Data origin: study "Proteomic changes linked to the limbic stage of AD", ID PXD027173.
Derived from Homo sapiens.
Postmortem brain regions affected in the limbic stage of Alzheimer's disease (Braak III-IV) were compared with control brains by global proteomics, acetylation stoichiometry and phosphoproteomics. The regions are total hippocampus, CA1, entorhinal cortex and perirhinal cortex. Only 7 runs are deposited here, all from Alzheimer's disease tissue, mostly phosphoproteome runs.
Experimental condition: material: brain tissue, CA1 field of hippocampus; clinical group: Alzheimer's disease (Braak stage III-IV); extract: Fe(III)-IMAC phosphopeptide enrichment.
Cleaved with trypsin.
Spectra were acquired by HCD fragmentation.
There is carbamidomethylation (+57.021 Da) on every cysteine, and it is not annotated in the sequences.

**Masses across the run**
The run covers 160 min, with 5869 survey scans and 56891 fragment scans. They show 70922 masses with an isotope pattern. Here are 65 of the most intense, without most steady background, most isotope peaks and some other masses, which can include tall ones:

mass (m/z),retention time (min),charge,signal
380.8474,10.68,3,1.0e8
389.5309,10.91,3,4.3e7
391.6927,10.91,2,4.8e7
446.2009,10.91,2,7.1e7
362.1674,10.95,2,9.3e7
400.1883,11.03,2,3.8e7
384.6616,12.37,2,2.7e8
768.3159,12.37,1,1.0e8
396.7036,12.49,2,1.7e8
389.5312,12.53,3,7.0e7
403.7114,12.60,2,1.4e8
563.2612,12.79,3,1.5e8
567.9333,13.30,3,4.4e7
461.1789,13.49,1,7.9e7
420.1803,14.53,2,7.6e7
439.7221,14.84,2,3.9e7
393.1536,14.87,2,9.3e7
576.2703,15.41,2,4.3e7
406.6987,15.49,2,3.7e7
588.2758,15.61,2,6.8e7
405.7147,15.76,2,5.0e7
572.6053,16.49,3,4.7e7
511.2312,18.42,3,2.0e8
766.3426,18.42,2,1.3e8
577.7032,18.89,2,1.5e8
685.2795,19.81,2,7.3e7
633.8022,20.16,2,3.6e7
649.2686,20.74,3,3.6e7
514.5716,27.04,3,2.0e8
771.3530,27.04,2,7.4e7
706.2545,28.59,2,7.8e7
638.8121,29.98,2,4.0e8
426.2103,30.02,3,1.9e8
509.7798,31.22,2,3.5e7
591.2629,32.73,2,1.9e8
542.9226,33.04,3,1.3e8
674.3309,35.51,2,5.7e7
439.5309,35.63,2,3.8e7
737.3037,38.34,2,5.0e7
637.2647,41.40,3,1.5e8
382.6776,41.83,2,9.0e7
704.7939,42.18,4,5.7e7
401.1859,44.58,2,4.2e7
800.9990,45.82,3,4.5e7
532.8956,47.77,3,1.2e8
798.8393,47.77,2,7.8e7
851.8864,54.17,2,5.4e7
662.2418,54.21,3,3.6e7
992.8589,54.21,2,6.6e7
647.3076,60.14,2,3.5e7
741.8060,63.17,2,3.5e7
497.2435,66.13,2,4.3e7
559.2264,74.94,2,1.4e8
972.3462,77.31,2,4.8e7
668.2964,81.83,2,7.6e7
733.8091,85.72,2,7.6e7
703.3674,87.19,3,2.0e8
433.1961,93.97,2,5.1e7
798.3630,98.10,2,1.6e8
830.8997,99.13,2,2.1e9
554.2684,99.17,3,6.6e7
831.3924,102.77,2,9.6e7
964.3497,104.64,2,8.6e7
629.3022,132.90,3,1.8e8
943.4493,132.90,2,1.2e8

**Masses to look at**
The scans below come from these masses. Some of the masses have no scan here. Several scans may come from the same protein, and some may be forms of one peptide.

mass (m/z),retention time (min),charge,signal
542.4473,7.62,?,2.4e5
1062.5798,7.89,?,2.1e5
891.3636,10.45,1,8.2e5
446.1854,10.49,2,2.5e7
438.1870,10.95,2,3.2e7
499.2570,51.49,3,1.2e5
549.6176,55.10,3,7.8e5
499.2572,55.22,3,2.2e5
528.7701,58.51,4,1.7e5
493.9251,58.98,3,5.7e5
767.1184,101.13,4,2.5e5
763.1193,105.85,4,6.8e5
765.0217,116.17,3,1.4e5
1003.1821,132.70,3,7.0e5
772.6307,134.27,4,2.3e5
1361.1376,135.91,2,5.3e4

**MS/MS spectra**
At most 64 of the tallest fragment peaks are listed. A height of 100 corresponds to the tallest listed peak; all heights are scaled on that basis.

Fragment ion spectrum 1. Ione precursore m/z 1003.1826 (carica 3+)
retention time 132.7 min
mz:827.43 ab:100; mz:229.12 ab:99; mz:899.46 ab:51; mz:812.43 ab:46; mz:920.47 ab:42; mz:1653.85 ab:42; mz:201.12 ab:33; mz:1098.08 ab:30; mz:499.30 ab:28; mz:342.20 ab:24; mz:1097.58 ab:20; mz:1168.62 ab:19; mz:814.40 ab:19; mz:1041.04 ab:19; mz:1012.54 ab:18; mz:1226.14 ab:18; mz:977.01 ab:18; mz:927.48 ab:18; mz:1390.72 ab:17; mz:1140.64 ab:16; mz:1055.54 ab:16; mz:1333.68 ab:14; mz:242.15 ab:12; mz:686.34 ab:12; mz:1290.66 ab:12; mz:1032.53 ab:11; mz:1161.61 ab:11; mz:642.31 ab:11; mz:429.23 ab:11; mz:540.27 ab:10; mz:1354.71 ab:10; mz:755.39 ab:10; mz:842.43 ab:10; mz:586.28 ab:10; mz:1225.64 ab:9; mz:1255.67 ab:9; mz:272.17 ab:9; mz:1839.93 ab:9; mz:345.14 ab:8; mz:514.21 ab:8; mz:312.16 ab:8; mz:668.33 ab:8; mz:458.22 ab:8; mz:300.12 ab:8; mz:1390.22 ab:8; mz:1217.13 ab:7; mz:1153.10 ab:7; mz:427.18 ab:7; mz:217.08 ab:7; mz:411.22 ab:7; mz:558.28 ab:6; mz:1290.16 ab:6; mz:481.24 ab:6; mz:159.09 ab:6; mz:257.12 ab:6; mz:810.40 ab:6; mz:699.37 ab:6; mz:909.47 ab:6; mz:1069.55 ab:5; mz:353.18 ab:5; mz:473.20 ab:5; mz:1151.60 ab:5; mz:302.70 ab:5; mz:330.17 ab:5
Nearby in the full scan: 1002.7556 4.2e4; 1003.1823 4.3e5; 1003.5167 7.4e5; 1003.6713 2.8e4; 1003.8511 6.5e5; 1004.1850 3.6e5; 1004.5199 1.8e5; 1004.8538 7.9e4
Peak assignments: 159.09 = Imm-W, 201.12 = a2, 217.08 = internal SE, 229.12 = b2, 242.15 = internal QL, 257.12 = internal QQ, 272.17 = y2, 300.12 = internal PSD, 312.16 = internal ELS-H2O, 330.17 = internal ELS, 342.20 = b3, 345.14 = internal SEQ, 411.22 = b4-H2O, 429.23 = b4, 458.22 = internal LSEQ, 473.20 = internal SEQQ, 499.30 = y4, 514.21 = internal PSDVD, 540.27 = b5-H2O, 558.28 = b5, 642.31 = internal PSDVDK, 686.34 = b6, 812.43 = y7, 814.40 = b7, 827.43 = y15²⁺, 899.46 = y8, 909.47 = b8-H2O, 920.47 = y16²⁺, 927.48 = b8, 977.01 = y17²⁺, 1012.54 = y9, 1032.53 = y18-NH3²⁺, 1041.04 = y18²⁺, 1055.54 = b9, 1097.58 = y19²⁺, 1098.08 = y19²⁺+i, 1140.64 = y10, 1151.60 = b10-NH3, 1153.10 = y20-NH3²⁺, 1161.61 = y20²⁺, 1168.62 = b10, 1217.13 = y21-NH3²⁺, 1225.64 = y21²⁺, 1226.14 = y21²⁺+i, 1255.67 = y11, 1290.16 = y22²⁺, 1290.66 = y22²⁺+i, 1333.68 = y23²⁺, 1354.71 = b11, 1390.22 = y24²⁺, 1390.72 = y24²⁺+i, 1653.85 = y15, 1839.93 = y16
Candidate: VELSEQQLQLWPSDVDKLSPTDNLPR
Estimated probability: 99%

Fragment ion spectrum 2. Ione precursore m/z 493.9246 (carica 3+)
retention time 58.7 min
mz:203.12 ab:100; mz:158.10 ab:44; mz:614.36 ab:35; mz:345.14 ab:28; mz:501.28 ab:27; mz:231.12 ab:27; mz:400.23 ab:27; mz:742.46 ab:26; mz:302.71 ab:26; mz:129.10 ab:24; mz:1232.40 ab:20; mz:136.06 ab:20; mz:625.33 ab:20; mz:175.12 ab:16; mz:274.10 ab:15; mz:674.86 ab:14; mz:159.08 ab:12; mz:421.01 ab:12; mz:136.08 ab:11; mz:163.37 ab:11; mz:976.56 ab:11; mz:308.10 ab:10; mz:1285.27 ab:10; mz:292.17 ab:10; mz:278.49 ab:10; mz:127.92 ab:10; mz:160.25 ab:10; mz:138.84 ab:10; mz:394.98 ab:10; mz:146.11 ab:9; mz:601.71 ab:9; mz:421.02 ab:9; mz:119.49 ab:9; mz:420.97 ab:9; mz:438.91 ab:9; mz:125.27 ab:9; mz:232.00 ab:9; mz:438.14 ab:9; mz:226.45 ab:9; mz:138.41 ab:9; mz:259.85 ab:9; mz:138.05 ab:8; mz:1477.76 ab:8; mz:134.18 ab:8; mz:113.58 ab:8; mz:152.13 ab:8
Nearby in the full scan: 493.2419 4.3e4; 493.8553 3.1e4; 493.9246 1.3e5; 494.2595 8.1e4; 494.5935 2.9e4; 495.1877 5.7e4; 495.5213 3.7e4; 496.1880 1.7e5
Peak assignments: 136.08 = Imm-Y, 159.08 = internal SA, 175.12 = y1, 203.12 = a2, 231.12 = b2, 274.10 = internal SAD, 292.17 = internal YK, 345.14 = internal SADA, 400.23 = y4, 501.28 = y5, 614.36 = y6, 625.33 = y12²⁺, 674.86 = y13²⁺, 742.46 = y7, 976.56 = y9
Candidate: MVSADAYKITPGAR
Estimated probability: 99%

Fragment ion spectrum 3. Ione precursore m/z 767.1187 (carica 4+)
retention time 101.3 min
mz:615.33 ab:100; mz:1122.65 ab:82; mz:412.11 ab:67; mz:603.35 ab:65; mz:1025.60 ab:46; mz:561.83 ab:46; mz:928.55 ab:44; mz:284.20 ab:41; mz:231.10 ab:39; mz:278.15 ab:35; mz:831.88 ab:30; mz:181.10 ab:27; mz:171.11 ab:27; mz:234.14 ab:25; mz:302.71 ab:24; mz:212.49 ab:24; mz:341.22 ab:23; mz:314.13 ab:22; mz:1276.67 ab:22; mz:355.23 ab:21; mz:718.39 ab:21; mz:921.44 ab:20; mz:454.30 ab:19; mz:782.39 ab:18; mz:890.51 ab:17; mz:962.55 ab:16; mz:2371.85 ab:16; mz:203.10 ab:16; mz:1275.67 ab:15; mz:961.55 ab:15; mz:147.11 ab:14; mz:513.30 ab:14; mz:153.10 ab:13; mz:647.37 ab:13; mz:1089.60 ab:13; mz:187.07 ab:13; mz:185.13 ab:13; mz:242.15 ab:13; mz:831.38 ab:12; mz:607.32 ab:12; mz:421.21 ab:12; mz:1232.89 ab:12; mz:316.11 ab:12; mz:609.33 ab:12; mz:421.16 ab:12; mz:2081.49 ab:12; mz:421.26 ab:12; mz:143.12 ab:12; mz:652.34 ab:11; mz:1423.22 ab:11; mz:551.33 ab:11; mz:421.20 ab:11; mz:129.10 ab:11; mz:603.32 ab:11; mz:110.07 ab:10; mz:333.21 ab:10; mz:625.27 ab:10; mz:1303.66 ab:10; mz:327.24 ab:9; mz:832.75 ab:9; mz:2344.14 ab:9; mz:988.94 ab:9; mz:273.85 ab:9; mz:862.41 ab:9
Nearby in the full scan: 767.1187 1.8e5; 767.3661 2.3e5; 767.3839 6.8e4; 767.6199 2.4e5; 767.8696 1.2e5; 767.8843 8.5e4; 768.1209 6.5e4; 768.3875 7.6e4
Peak assignments: 110.07 = Imm-H, 143.12 = a2, 153.10 = b2-H2O, 171.11 = b2, 242.15 = internal GIA, 284.20 = b3, 316.11 = internal DAE, 327.24 = a4, 341.22 = internal GIAV, 355.23 = b4, 421.26 = internal AVIH, 454.30 = b5, 551.33 = y5-CH4SO, 615.33 = y5, 782.39 = y14-H3PO4²⁺, 831.38 = y14²⁺, 890.51 = b9, 961.55 = b10, 962.55 = b10+i, 988.94 = y17²⁺, 1089.60 = b11, 1275.67 = b13, 1276.67 = b13+i
Candidate: LGIAVIHGEAQDAES(+79.97)DLVDGRHSPPM(+15.99)VR
Estimated probability: 55%
Other contenders: LGIAVIHGEAQDAESDLVDGRHS(+79.97)PPM(+15.99)VR (30%)
The doubt is over which residue is modified.

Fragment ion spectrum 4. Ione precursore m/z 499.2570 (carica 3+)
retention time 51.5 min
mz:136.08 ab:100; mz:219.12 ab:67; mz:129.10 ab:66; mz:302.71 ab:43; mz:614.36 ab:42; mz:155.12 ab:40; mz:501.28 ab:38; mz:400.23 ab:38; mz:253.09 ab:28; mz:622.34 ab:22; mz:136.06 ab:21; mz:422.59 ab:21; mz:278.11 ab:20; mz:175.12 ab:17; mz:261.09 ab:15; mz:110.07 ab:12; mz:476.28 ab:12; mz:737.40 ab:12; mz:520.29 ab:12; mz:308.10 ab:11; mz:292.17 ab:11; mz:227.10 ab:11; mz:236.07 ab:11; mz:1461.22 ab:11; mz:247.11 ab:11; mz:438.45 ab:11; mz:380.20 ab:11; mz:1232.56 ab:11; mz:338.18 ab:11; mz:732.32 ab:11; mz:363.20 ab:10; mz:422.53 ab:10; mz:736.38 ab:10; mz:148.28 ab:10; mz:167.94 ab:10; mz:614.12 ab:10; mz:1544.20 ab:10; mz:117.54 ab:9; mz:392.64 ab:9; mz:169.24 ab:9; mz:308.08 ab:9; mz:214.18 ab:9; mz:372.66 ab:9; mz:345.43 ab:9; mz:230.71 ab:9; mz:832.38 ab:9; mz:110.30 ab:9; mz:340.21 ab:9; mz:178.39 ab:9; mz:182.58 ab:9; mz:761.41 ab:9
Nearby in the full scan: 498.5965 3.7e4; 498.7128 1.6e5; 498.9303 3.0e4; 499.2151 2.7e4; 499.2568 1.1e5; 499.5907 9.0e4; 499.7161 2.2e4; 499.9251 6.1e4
Compared with scan 2, the neutral mass is about 16.00 Da heavier. Shared peaks include scan 2's y1, y4, y5 and y6. Shifted by that mass: scan 2's b2 to 247.11.
Peak assignments: 136.08 = Imm-Y, 175.12 = y1, 219.12 = a2, 247.11 = b2, 400.23 = y4, 501.28 = y5, 614.36 = y6
Candidate: M(+15.99)VSADAYKITPGAR
Estimated probability: 90%

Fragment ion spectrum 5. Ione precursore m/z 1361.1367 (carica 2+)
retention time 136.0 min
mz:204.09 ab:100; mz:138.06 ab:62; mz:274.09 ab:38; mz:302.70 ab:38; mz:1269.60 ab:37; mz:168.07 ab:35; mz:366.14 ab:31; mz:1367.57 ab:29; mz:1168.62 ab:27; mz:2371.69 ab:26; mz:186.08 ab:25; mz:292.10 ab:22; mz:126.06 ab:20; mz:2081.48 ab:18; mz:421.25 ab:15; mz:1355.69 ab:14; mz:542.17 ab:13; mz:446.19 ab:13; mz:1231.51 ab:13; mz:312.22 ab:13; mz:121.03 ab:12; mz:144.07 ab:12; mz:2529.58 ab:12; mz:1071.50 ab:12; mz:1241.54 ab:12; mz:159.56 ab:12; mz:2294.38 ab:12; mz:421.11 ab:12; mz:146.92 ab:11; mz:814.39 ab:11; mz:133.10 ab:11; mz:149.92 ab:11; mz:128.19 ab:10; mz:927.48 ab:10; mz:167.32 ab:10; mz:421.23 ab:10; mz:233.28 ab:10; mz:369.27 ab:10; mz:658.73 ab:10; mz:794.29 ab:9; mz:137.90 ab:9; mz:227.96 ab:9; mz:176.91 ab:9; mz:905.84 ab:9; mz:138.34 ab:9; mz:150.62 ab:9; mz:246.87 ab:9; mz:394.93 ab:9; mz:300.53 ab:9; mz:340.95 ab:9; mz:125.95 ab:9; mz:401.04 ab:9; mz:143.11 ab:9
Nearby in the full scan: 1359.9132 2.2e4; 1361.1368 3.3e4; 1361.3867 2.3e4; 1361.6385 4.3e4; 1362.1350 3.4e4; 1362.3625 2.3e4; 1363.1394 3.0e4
Relative to scan 1, this peptide measures about 286.27 Da lighter. Shared peaks include that scan's b7, b8 and b10. Moved by the same mass: scan 1's y15 to 1367.57 (y12 here).
Peak assignments: 446.19 = y4, 814.39 = b7, 927.48 = b8, 1168.62 = b10, 1269.60 = y12-H3PO4, 1367.57 = y12
Candidate: VELSEQQLQLWPSDVDKLS(+79.97)PTDN
Estimated probability: 60%
Other contenders: another sequence or form (40%)

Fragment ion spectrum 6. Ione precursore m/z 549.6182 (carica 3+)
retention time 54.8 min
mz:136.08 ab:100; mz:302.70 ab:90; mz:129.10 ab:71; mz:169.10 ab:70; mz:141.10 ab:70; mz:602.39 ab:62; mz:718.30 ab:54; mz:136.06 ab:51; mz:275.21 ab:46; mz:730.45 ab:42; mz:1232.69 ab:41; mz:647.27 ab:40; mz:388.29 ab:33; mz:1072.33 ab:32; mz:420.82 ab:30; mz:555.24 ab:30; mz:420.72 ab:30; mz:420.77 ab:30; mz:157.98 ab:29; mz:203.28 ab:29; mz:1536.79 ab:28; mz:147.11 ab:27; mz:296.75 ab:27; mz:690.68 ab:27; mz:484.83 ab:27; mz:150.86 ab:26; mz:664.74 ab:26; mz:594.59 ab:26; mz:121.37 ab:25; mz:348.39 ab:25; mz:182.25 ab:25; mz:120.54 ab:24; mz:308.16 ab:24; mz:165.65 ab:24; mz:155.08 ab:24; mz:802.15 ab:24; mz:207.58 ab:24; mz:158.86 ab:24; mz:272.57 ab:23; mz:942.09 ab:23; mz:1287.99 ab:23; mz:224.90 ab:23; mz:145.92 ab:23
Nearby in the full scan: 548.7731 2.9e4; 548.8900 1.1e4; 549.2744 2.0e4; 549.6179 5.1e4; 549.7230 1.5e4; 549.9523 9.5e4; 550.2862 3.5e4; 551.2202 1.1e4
Peak assignments: 129.10 = y1-H2O, 136.08 = Imm-Y, 141.10 = a2, 147.11 = y1, 169.10 = b2, 275.21 = y2, 388.29 = y3, 555.24 = b6, 602.39 = y5, 647.27 = internal PGAEEY, 718.30 = b7, 730.45 = y6
Candidate: APGAEEYAQQDVLKK
Estimated probability: 99%

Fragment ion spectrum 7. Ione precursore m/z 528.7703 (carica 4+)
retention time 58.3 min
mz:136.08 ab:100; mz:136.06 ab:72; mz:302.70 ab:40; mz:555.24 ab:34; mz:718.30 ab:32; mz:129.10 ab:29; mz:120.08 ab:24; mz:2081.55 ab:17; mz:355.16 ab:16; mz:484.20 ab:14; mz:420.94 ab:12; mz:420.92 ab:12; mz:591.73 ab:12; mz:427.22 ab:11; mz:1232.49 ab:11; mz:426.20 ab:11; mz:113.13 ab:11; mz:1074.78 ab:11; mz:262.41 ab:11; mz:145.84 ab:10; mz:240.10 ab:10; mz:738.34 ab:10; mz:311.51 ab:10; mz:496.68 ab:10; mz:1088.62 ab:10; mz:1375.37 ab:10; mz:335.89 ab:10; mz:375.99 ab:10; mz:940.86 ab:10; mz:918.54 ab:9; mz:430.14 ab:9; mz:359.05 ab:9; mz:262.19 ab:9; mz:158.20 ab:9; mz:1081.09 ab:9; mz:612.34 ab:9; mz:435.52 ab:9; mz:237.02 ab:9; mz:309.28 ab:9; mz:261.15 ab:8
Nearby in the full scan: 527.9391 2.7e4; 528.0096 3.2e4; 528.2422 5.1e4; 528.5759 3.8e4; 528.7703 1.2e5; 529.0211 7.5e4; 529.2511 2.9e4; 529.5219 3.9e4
Against scan 6, this peptide measures about 465.22 Da heavier. The peaks in common include scan 6's b6 and b7. Shifted by that mass: scan 6's y1 to 612.34 (y5 here).
Peak assignments: 129.10 = y1-H2O, 136.08 = Imm-Y, 355.16 = internal PGAE, 426.20 = b5, 484.20 = internal PGAEE, 555.24 = b6, 612.34 = y5, 718.30 = b7
Candidate: APGAEEYAQQDVLKKSYSK
Estimated probability: 60%
Other contenders: another sequence or form (40%)

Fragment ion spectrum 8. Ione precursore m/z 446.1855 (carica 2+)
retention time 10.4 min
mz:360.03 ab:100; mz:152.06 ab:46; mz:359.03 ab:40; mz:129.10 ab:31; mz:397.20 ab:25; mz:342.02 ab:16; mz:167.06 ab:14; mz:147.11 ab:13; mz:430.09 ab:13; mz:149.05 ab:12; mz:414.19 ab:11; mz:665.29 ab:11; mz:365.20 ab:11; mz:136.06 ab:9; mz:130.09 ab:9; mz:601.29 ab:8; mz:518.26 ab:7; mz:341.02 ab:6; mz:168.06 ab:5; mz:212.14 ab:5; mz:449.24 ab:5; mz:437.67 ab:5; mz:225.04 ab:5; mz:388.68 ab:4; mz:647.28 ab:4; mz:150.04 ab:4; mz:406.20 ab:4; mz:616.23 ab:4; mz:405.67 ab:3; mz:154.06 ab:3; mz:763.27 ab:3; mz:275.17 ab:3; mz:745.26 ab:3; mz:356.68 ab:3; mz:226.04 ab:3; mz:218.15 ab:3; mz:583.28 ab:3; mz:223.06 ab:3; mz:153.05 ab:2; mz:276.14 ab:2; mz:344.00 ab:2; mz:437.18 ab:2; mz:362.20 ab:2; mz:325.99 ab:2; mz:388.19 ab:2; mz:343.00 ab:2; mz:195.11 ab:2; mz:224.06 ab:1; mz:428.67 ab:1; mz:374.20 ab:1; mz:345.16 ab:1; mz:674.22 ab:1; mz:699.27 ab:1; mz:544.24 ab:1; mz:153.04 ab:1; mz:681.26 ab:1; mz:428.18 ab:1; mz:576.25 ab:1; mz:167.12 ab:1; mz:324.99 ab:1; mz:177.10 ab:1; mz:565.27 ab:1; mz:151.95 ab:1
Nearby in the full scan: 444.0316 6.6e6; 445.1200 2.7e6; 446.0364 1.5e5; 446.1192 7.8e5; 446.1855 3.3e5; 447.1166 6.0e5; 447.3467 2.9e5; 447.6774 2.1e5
Peak assignments: 129.10 = y1-H2O, 130.09 = y1-NH3, 147.11 = y1, 212.14 = b2-CH4SO, 218.15 = y2, 275.17 = y3, 276.14 = b2, 345.16 = b3-H3PO4, 362.20 = y4, 397.20 = precursor-H3PO4²⁺, 414.19 = precursor-CH4SO²⁺, 437.18 = precursor-H2O²⁺, 437.67 = precursor-NH3²⁺, 449.24 = y5, 518.26 = y6-H3PO4, 576.25 = b6-H3PO4, 616.23 = y6, 647.28 = b7-H3PO4, 665.29 = y7-H3PO4, 674.22 = b6, 681.26 = b7-CH4SO, 699.27 = y7-CH4SO, 745.26 = b7, 763.27 = y7
Candidate: KM(+15.99)S(+79.97)SSGAK
Estimated probability: 98%

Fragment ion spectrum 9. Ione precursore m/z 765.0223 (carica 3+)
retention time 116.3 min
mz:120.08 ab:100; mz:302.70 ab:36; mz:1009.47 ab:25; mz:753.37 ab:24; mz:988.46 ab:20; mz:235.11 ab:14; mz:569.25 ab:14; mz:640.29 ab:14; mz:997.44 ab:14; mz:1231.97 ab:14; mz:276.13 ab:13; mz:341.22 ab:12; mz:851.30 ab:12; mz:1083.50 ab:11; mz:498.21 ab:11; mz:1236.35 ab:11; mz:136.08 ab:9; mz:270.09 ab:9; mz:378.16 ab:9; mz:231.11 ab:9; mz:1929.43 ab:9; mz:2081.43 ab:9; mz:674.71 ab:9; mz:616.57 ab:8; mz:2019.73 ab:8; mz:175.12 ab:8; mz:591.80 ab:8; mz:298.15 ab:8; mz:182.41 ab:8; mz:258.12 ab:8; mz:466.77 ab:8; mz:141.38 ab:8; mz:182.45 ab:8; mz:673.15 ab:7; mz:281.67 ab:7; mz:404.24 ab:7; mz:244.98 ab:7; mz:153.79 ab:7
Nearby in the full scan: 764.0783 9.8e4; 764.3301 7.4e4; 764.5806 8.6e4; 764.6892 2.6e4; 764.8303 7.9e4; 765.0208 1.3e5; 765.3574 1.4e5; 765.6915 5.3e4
Peak assignments: 120.08 = Imm-F, 136.08 = Imm-Y, 175.12 = y1, 235.11 = internal FS, 258.12 = b3-H2O, 276.13 = b3, 498.21 = y3, 569.25 = y4, 640.29 = y5, 753.37 = y6, 997.44 = y8, 1009.47 = y16²⁺
Candidate: GAFSEEYKRLDEDLAAYCR
Estimated probability: 90%

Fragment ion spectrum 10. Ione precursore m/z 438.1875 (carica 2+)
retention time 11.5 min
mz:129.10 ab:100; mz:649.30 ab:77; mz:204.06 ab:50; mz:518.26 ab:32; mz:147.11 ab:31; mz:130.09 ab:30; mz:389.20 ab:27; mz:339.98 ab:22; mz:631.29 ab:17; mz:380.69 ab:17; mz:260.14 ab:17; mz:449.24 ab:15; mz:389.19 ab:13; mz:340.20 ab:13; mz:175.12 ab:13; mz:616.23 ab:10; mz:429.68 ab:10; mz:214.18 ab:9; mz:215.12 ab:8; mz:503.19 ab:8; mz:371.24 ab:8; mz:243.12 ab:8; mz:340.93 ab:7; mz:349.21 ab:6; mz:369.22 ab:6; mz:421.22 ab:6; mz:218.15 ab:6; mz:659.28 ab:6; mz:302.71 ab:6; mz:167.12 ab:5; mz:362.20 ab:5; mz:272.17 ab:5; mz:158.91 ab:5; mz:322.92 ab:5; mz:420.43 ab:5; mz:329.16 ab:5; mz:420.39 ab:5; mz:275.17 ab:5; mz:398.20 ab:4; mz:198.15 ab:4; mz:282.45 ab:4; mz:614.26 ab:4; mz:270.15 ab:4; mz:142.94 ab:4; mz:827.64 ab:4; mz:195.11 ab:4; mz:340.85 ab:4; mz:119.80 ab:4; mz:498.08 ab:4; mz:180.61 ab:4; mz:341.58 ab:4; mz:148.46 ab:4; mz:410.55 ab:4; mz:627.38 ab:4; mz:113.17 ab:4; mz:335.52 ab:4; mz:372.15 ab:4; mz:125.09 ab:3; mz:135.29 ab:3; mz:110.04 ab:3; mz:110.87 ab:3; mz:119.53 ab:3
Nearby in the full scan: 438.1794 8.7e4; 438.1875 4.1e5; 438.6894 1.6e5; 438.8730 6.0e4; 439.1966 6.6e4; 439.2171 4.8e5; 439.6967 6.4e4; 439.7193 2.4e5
Compared with scan 8, this peptide measures about 16.00 Da lighter. Recurring here: scan 8's y1, y2, y3, y4, y5 and y6. Shifted by that mass: that scan's b2 to 260.14.
Peak assignments: 129.10 = y1-H2O, 130.09 = y1-NH3, 147.11 = y1, 218.15 = y2, 243.12 = b2-NH3, 260.14 = b2, 275.17 = y3, 329.16 = b3-H3PO4, 362.20 = y4, 389.20 = precursor-H3PO4²⁺, 429.68 = precursor-NH3²⁺, 449.24 = y5, 518.26 = y6-H3PO4, 616.23 = y6, 631.29 = b7-H3PO4, 649.30 = y7-H3PO4
Candidate: KMS(+79.97)SSGAK
Estimated probability: 98%

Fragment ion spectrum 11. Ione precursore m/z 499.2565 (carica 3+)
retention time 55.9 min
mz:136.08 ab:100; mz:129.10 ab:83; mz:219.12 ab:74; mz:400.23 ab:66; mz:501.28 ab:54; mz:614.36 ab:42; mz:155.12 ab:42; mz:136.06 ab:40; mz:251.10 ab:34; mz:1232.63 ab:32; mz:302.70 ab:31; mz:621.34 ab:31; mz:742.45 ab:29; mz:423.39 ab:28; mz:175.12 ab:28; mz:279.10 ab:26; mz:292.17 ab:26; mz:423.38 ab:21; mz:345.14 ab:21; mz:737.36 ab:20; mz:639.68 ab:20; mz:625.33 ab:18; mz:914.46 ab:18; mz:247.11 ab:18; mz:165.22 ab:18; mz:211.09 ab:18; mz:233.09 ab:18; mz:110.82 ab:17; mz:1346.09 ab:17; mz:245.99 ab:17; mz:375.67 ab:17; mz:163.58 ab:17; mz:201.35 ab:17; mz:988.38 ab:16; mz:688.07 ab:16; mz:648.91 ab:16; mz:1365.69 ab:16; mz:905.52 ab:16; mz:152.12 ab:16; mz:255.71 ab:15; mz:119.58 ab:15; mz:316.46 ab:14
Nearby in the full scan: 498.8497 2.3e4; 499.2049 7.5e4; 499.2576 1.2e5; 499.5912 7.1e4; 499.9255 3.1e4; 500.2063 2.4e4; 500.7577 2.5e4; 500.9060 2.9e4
Same precursor as scan 4, but 4 min later. Recurring here: scan 4's b2, y1, y4, y5 and y6.
Peak assignments: 136.08 = Imm-Y, 175.12 = y1, 219.12 = a2, 247.11 = b2, 345.14 = internal SADA, 400.23 = y4, 501.28 = y5, 614.36 = y6, 625.33 = y12²⁺, 742.45 = y7, 905.52 = y8, 1232.63 = y12-NH3
Candidate: M(+15.99)VSADAYKITPGAR
Estimated probability: 99%

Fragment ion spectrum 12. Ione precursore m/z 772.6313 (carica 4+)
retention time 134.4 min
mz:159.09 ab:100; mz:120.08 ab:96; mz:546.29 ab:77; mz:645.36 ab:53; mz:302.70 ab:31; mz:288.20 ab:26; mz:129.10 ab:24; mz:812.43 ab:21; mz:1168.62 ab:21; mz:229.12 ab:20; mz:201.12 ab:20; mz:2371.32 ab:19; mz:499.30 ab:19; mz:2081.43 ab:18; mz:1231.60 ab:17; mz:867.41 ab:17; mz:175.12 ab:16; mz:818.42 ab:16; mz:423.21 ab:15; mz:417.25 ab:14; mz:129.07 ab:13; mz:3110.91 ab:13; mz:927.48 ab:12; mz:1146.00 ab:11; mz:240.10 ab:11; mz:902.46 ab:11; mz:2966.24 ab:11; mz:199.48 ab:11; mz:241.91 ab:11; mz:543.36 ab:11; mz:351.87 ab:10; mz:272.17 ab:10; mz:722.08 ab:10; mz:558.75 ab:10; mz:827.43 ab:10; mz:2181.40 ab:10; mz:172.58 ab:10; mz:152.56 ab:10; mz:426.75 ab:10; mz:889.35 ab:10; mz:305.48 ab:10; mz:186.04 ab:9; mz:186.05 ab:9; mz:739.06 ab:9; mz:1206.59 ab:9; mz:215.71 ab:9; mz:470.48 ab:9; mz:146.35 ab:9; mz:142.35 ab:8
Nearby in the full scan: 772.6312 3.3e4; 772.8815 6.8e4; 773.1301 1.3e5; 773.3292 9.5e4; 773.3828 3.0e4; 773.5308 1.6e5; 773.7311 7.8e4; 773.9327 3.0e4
Relative to scan 1, this peptide measures about 79.97 Da heavier. Recurring here: that scan's b2, b8, b10, y2, y4 and y7. Moved by the same mass, divided by the ion's charge: that scan's y15²⁺ to 867.41.
Peak assignments: 159.09 = Imm-W, 175.12 = y1, 201.12 = a2, 229.12 = b2, 272.17 = y2, 499.30 = y4, 812.43 = y7, 818.42 = y15-H3PO4²⁺, 867.41 = y15²⁺, 927.48 = b8, 1168.62 = b10
Candidate: VELSEQQLQLWPSDVDKLS(+79.97)PTDNLPR
Estimated probability: 70%
Other contenders: VELSEQQLQLWPS(+79.97)DVDKLSPTDNLPR (20%)
The doubt is over which residue is modified.

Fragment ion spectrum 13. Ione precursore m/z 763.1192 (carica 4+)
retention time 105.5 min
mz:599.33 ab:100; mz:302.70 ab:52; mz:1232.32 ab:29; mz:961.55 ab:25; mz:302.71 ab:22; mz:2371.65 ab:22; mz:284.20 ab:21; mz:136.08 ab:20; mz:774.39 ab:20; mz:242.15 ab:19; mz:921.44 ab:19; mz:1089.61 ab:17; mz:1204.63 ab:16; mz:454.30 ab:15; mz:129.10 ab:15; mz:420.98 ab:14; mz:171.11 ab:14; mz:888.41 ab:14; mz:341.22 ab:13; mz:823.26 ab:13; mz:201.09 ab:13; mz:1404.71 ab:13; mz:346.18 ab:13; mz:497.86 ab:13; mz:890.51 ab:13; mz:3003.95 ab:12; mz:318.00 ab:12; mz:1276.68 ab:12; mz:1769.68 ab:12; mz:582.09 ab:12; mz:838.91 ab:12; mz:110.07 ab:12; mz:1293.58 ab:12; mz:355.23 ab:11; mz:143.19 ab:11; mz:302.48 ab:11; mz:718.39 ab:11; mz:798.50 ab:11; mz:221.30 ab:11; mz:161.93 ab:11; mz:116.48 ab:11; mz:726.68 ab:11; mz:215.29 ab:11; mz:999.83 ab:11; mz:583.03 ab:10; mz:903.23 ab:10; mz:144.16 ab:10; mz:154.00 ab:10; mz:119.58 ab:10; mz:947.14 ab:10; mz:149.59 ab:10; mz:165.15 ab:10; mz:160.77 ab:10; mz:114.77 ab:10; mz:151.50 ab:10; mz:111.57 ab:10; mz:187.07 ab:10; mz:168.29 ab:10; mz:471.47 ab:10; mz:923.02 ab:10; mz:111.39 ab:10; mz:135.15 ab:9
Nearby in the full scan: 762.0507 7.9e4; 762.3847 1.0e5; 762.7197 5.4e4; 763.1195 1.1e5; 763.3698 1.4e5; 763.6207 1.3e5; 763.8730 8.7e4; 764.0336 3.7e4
Peak assignments: 110.07 = Imm-H, 171.11 = b2, 242.15 = internal GIA, 284.20 = b3, 341.22 = internal GIAV, 355.23 = b4, 454.30 = b5, 599.33 = y5, 774.39 = y14-H3PO4²⁺, 838.91 = y15-H3PO4²⁺, 890.51 = b9, 961.55 = b10, 1089.61 = b11, 1204.63 = b12, 1404.71 = b14
Candidate: LGIAVIHGEAQDAES(+79.97)DLVDGRHSPPMVR
Estimated probability: 50%
Other contenders: LGIAVIHGEAQDAESDLVDGRHS(+79.97)PPMVR (40%)
The doubt is over which residue is modified.

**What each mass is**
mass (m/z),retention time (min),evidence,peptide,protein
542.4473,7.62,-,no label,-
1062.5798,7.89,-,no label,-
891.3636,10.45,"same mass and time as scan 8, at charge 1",KM(+15.99)S(+79.97)SSGAK,CNP
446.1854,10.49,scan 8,KM(+15.99)S(+79.97)SSGAK,CNP
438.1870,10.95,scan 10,KMS(+79.97)SSGAK,CNP
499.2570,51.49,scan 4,M(+15.99)VSADAYKITPGAR,CNP
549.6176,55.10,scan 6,APGAEEYAQQDVLKK,CNP
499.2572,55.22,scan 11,M(+15.99)VSADAYKITPGAR,CNP
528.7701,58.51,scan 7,APGAEEYAQQDVLKKSYSK (uncertain),"CNP, if the peptide is right"
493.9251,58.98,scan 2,MVSADAYKITPGAR,CNP
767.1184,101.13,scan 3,LGIAVIHGEAQDAES(+79.97)DLVDGRHSPPM(+15.99)VR (site uncertain),PRPSAP2
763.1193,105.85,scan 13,LGIAVIHGEAQDAES(+79.97)DLVDGRHSPPMVR (site uncertain),PRPSAP2
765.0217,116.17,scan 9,GAFSEEYKRLDEDLAAYCR,CNP
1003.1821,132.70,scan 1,VELSEQQLQLWPSDVDKLSPTDNLPR,CNP
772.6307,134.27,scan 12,VELSEQQLQLWPSDVDKLS(+79.97)PTDNLPR (site uncertain),CNP
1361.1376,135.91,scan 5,VELSEQQLQLWPSDVDKLS(+79.97)PTDN (uncertain),"CNP, if the peptide is right"

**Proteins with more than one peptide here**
- Scans 1, 2, 4, 6, 8, 9, 10, 11 and 12: 5 peptides of 2',3'-cyclic-nucleotide 3'-phosphodiesterase (CNP, P09543). These scans cover residues 20-27, 80-112, 262-276 and 300-325 of its 421 residues. Scans 5 and 7 may belong here too.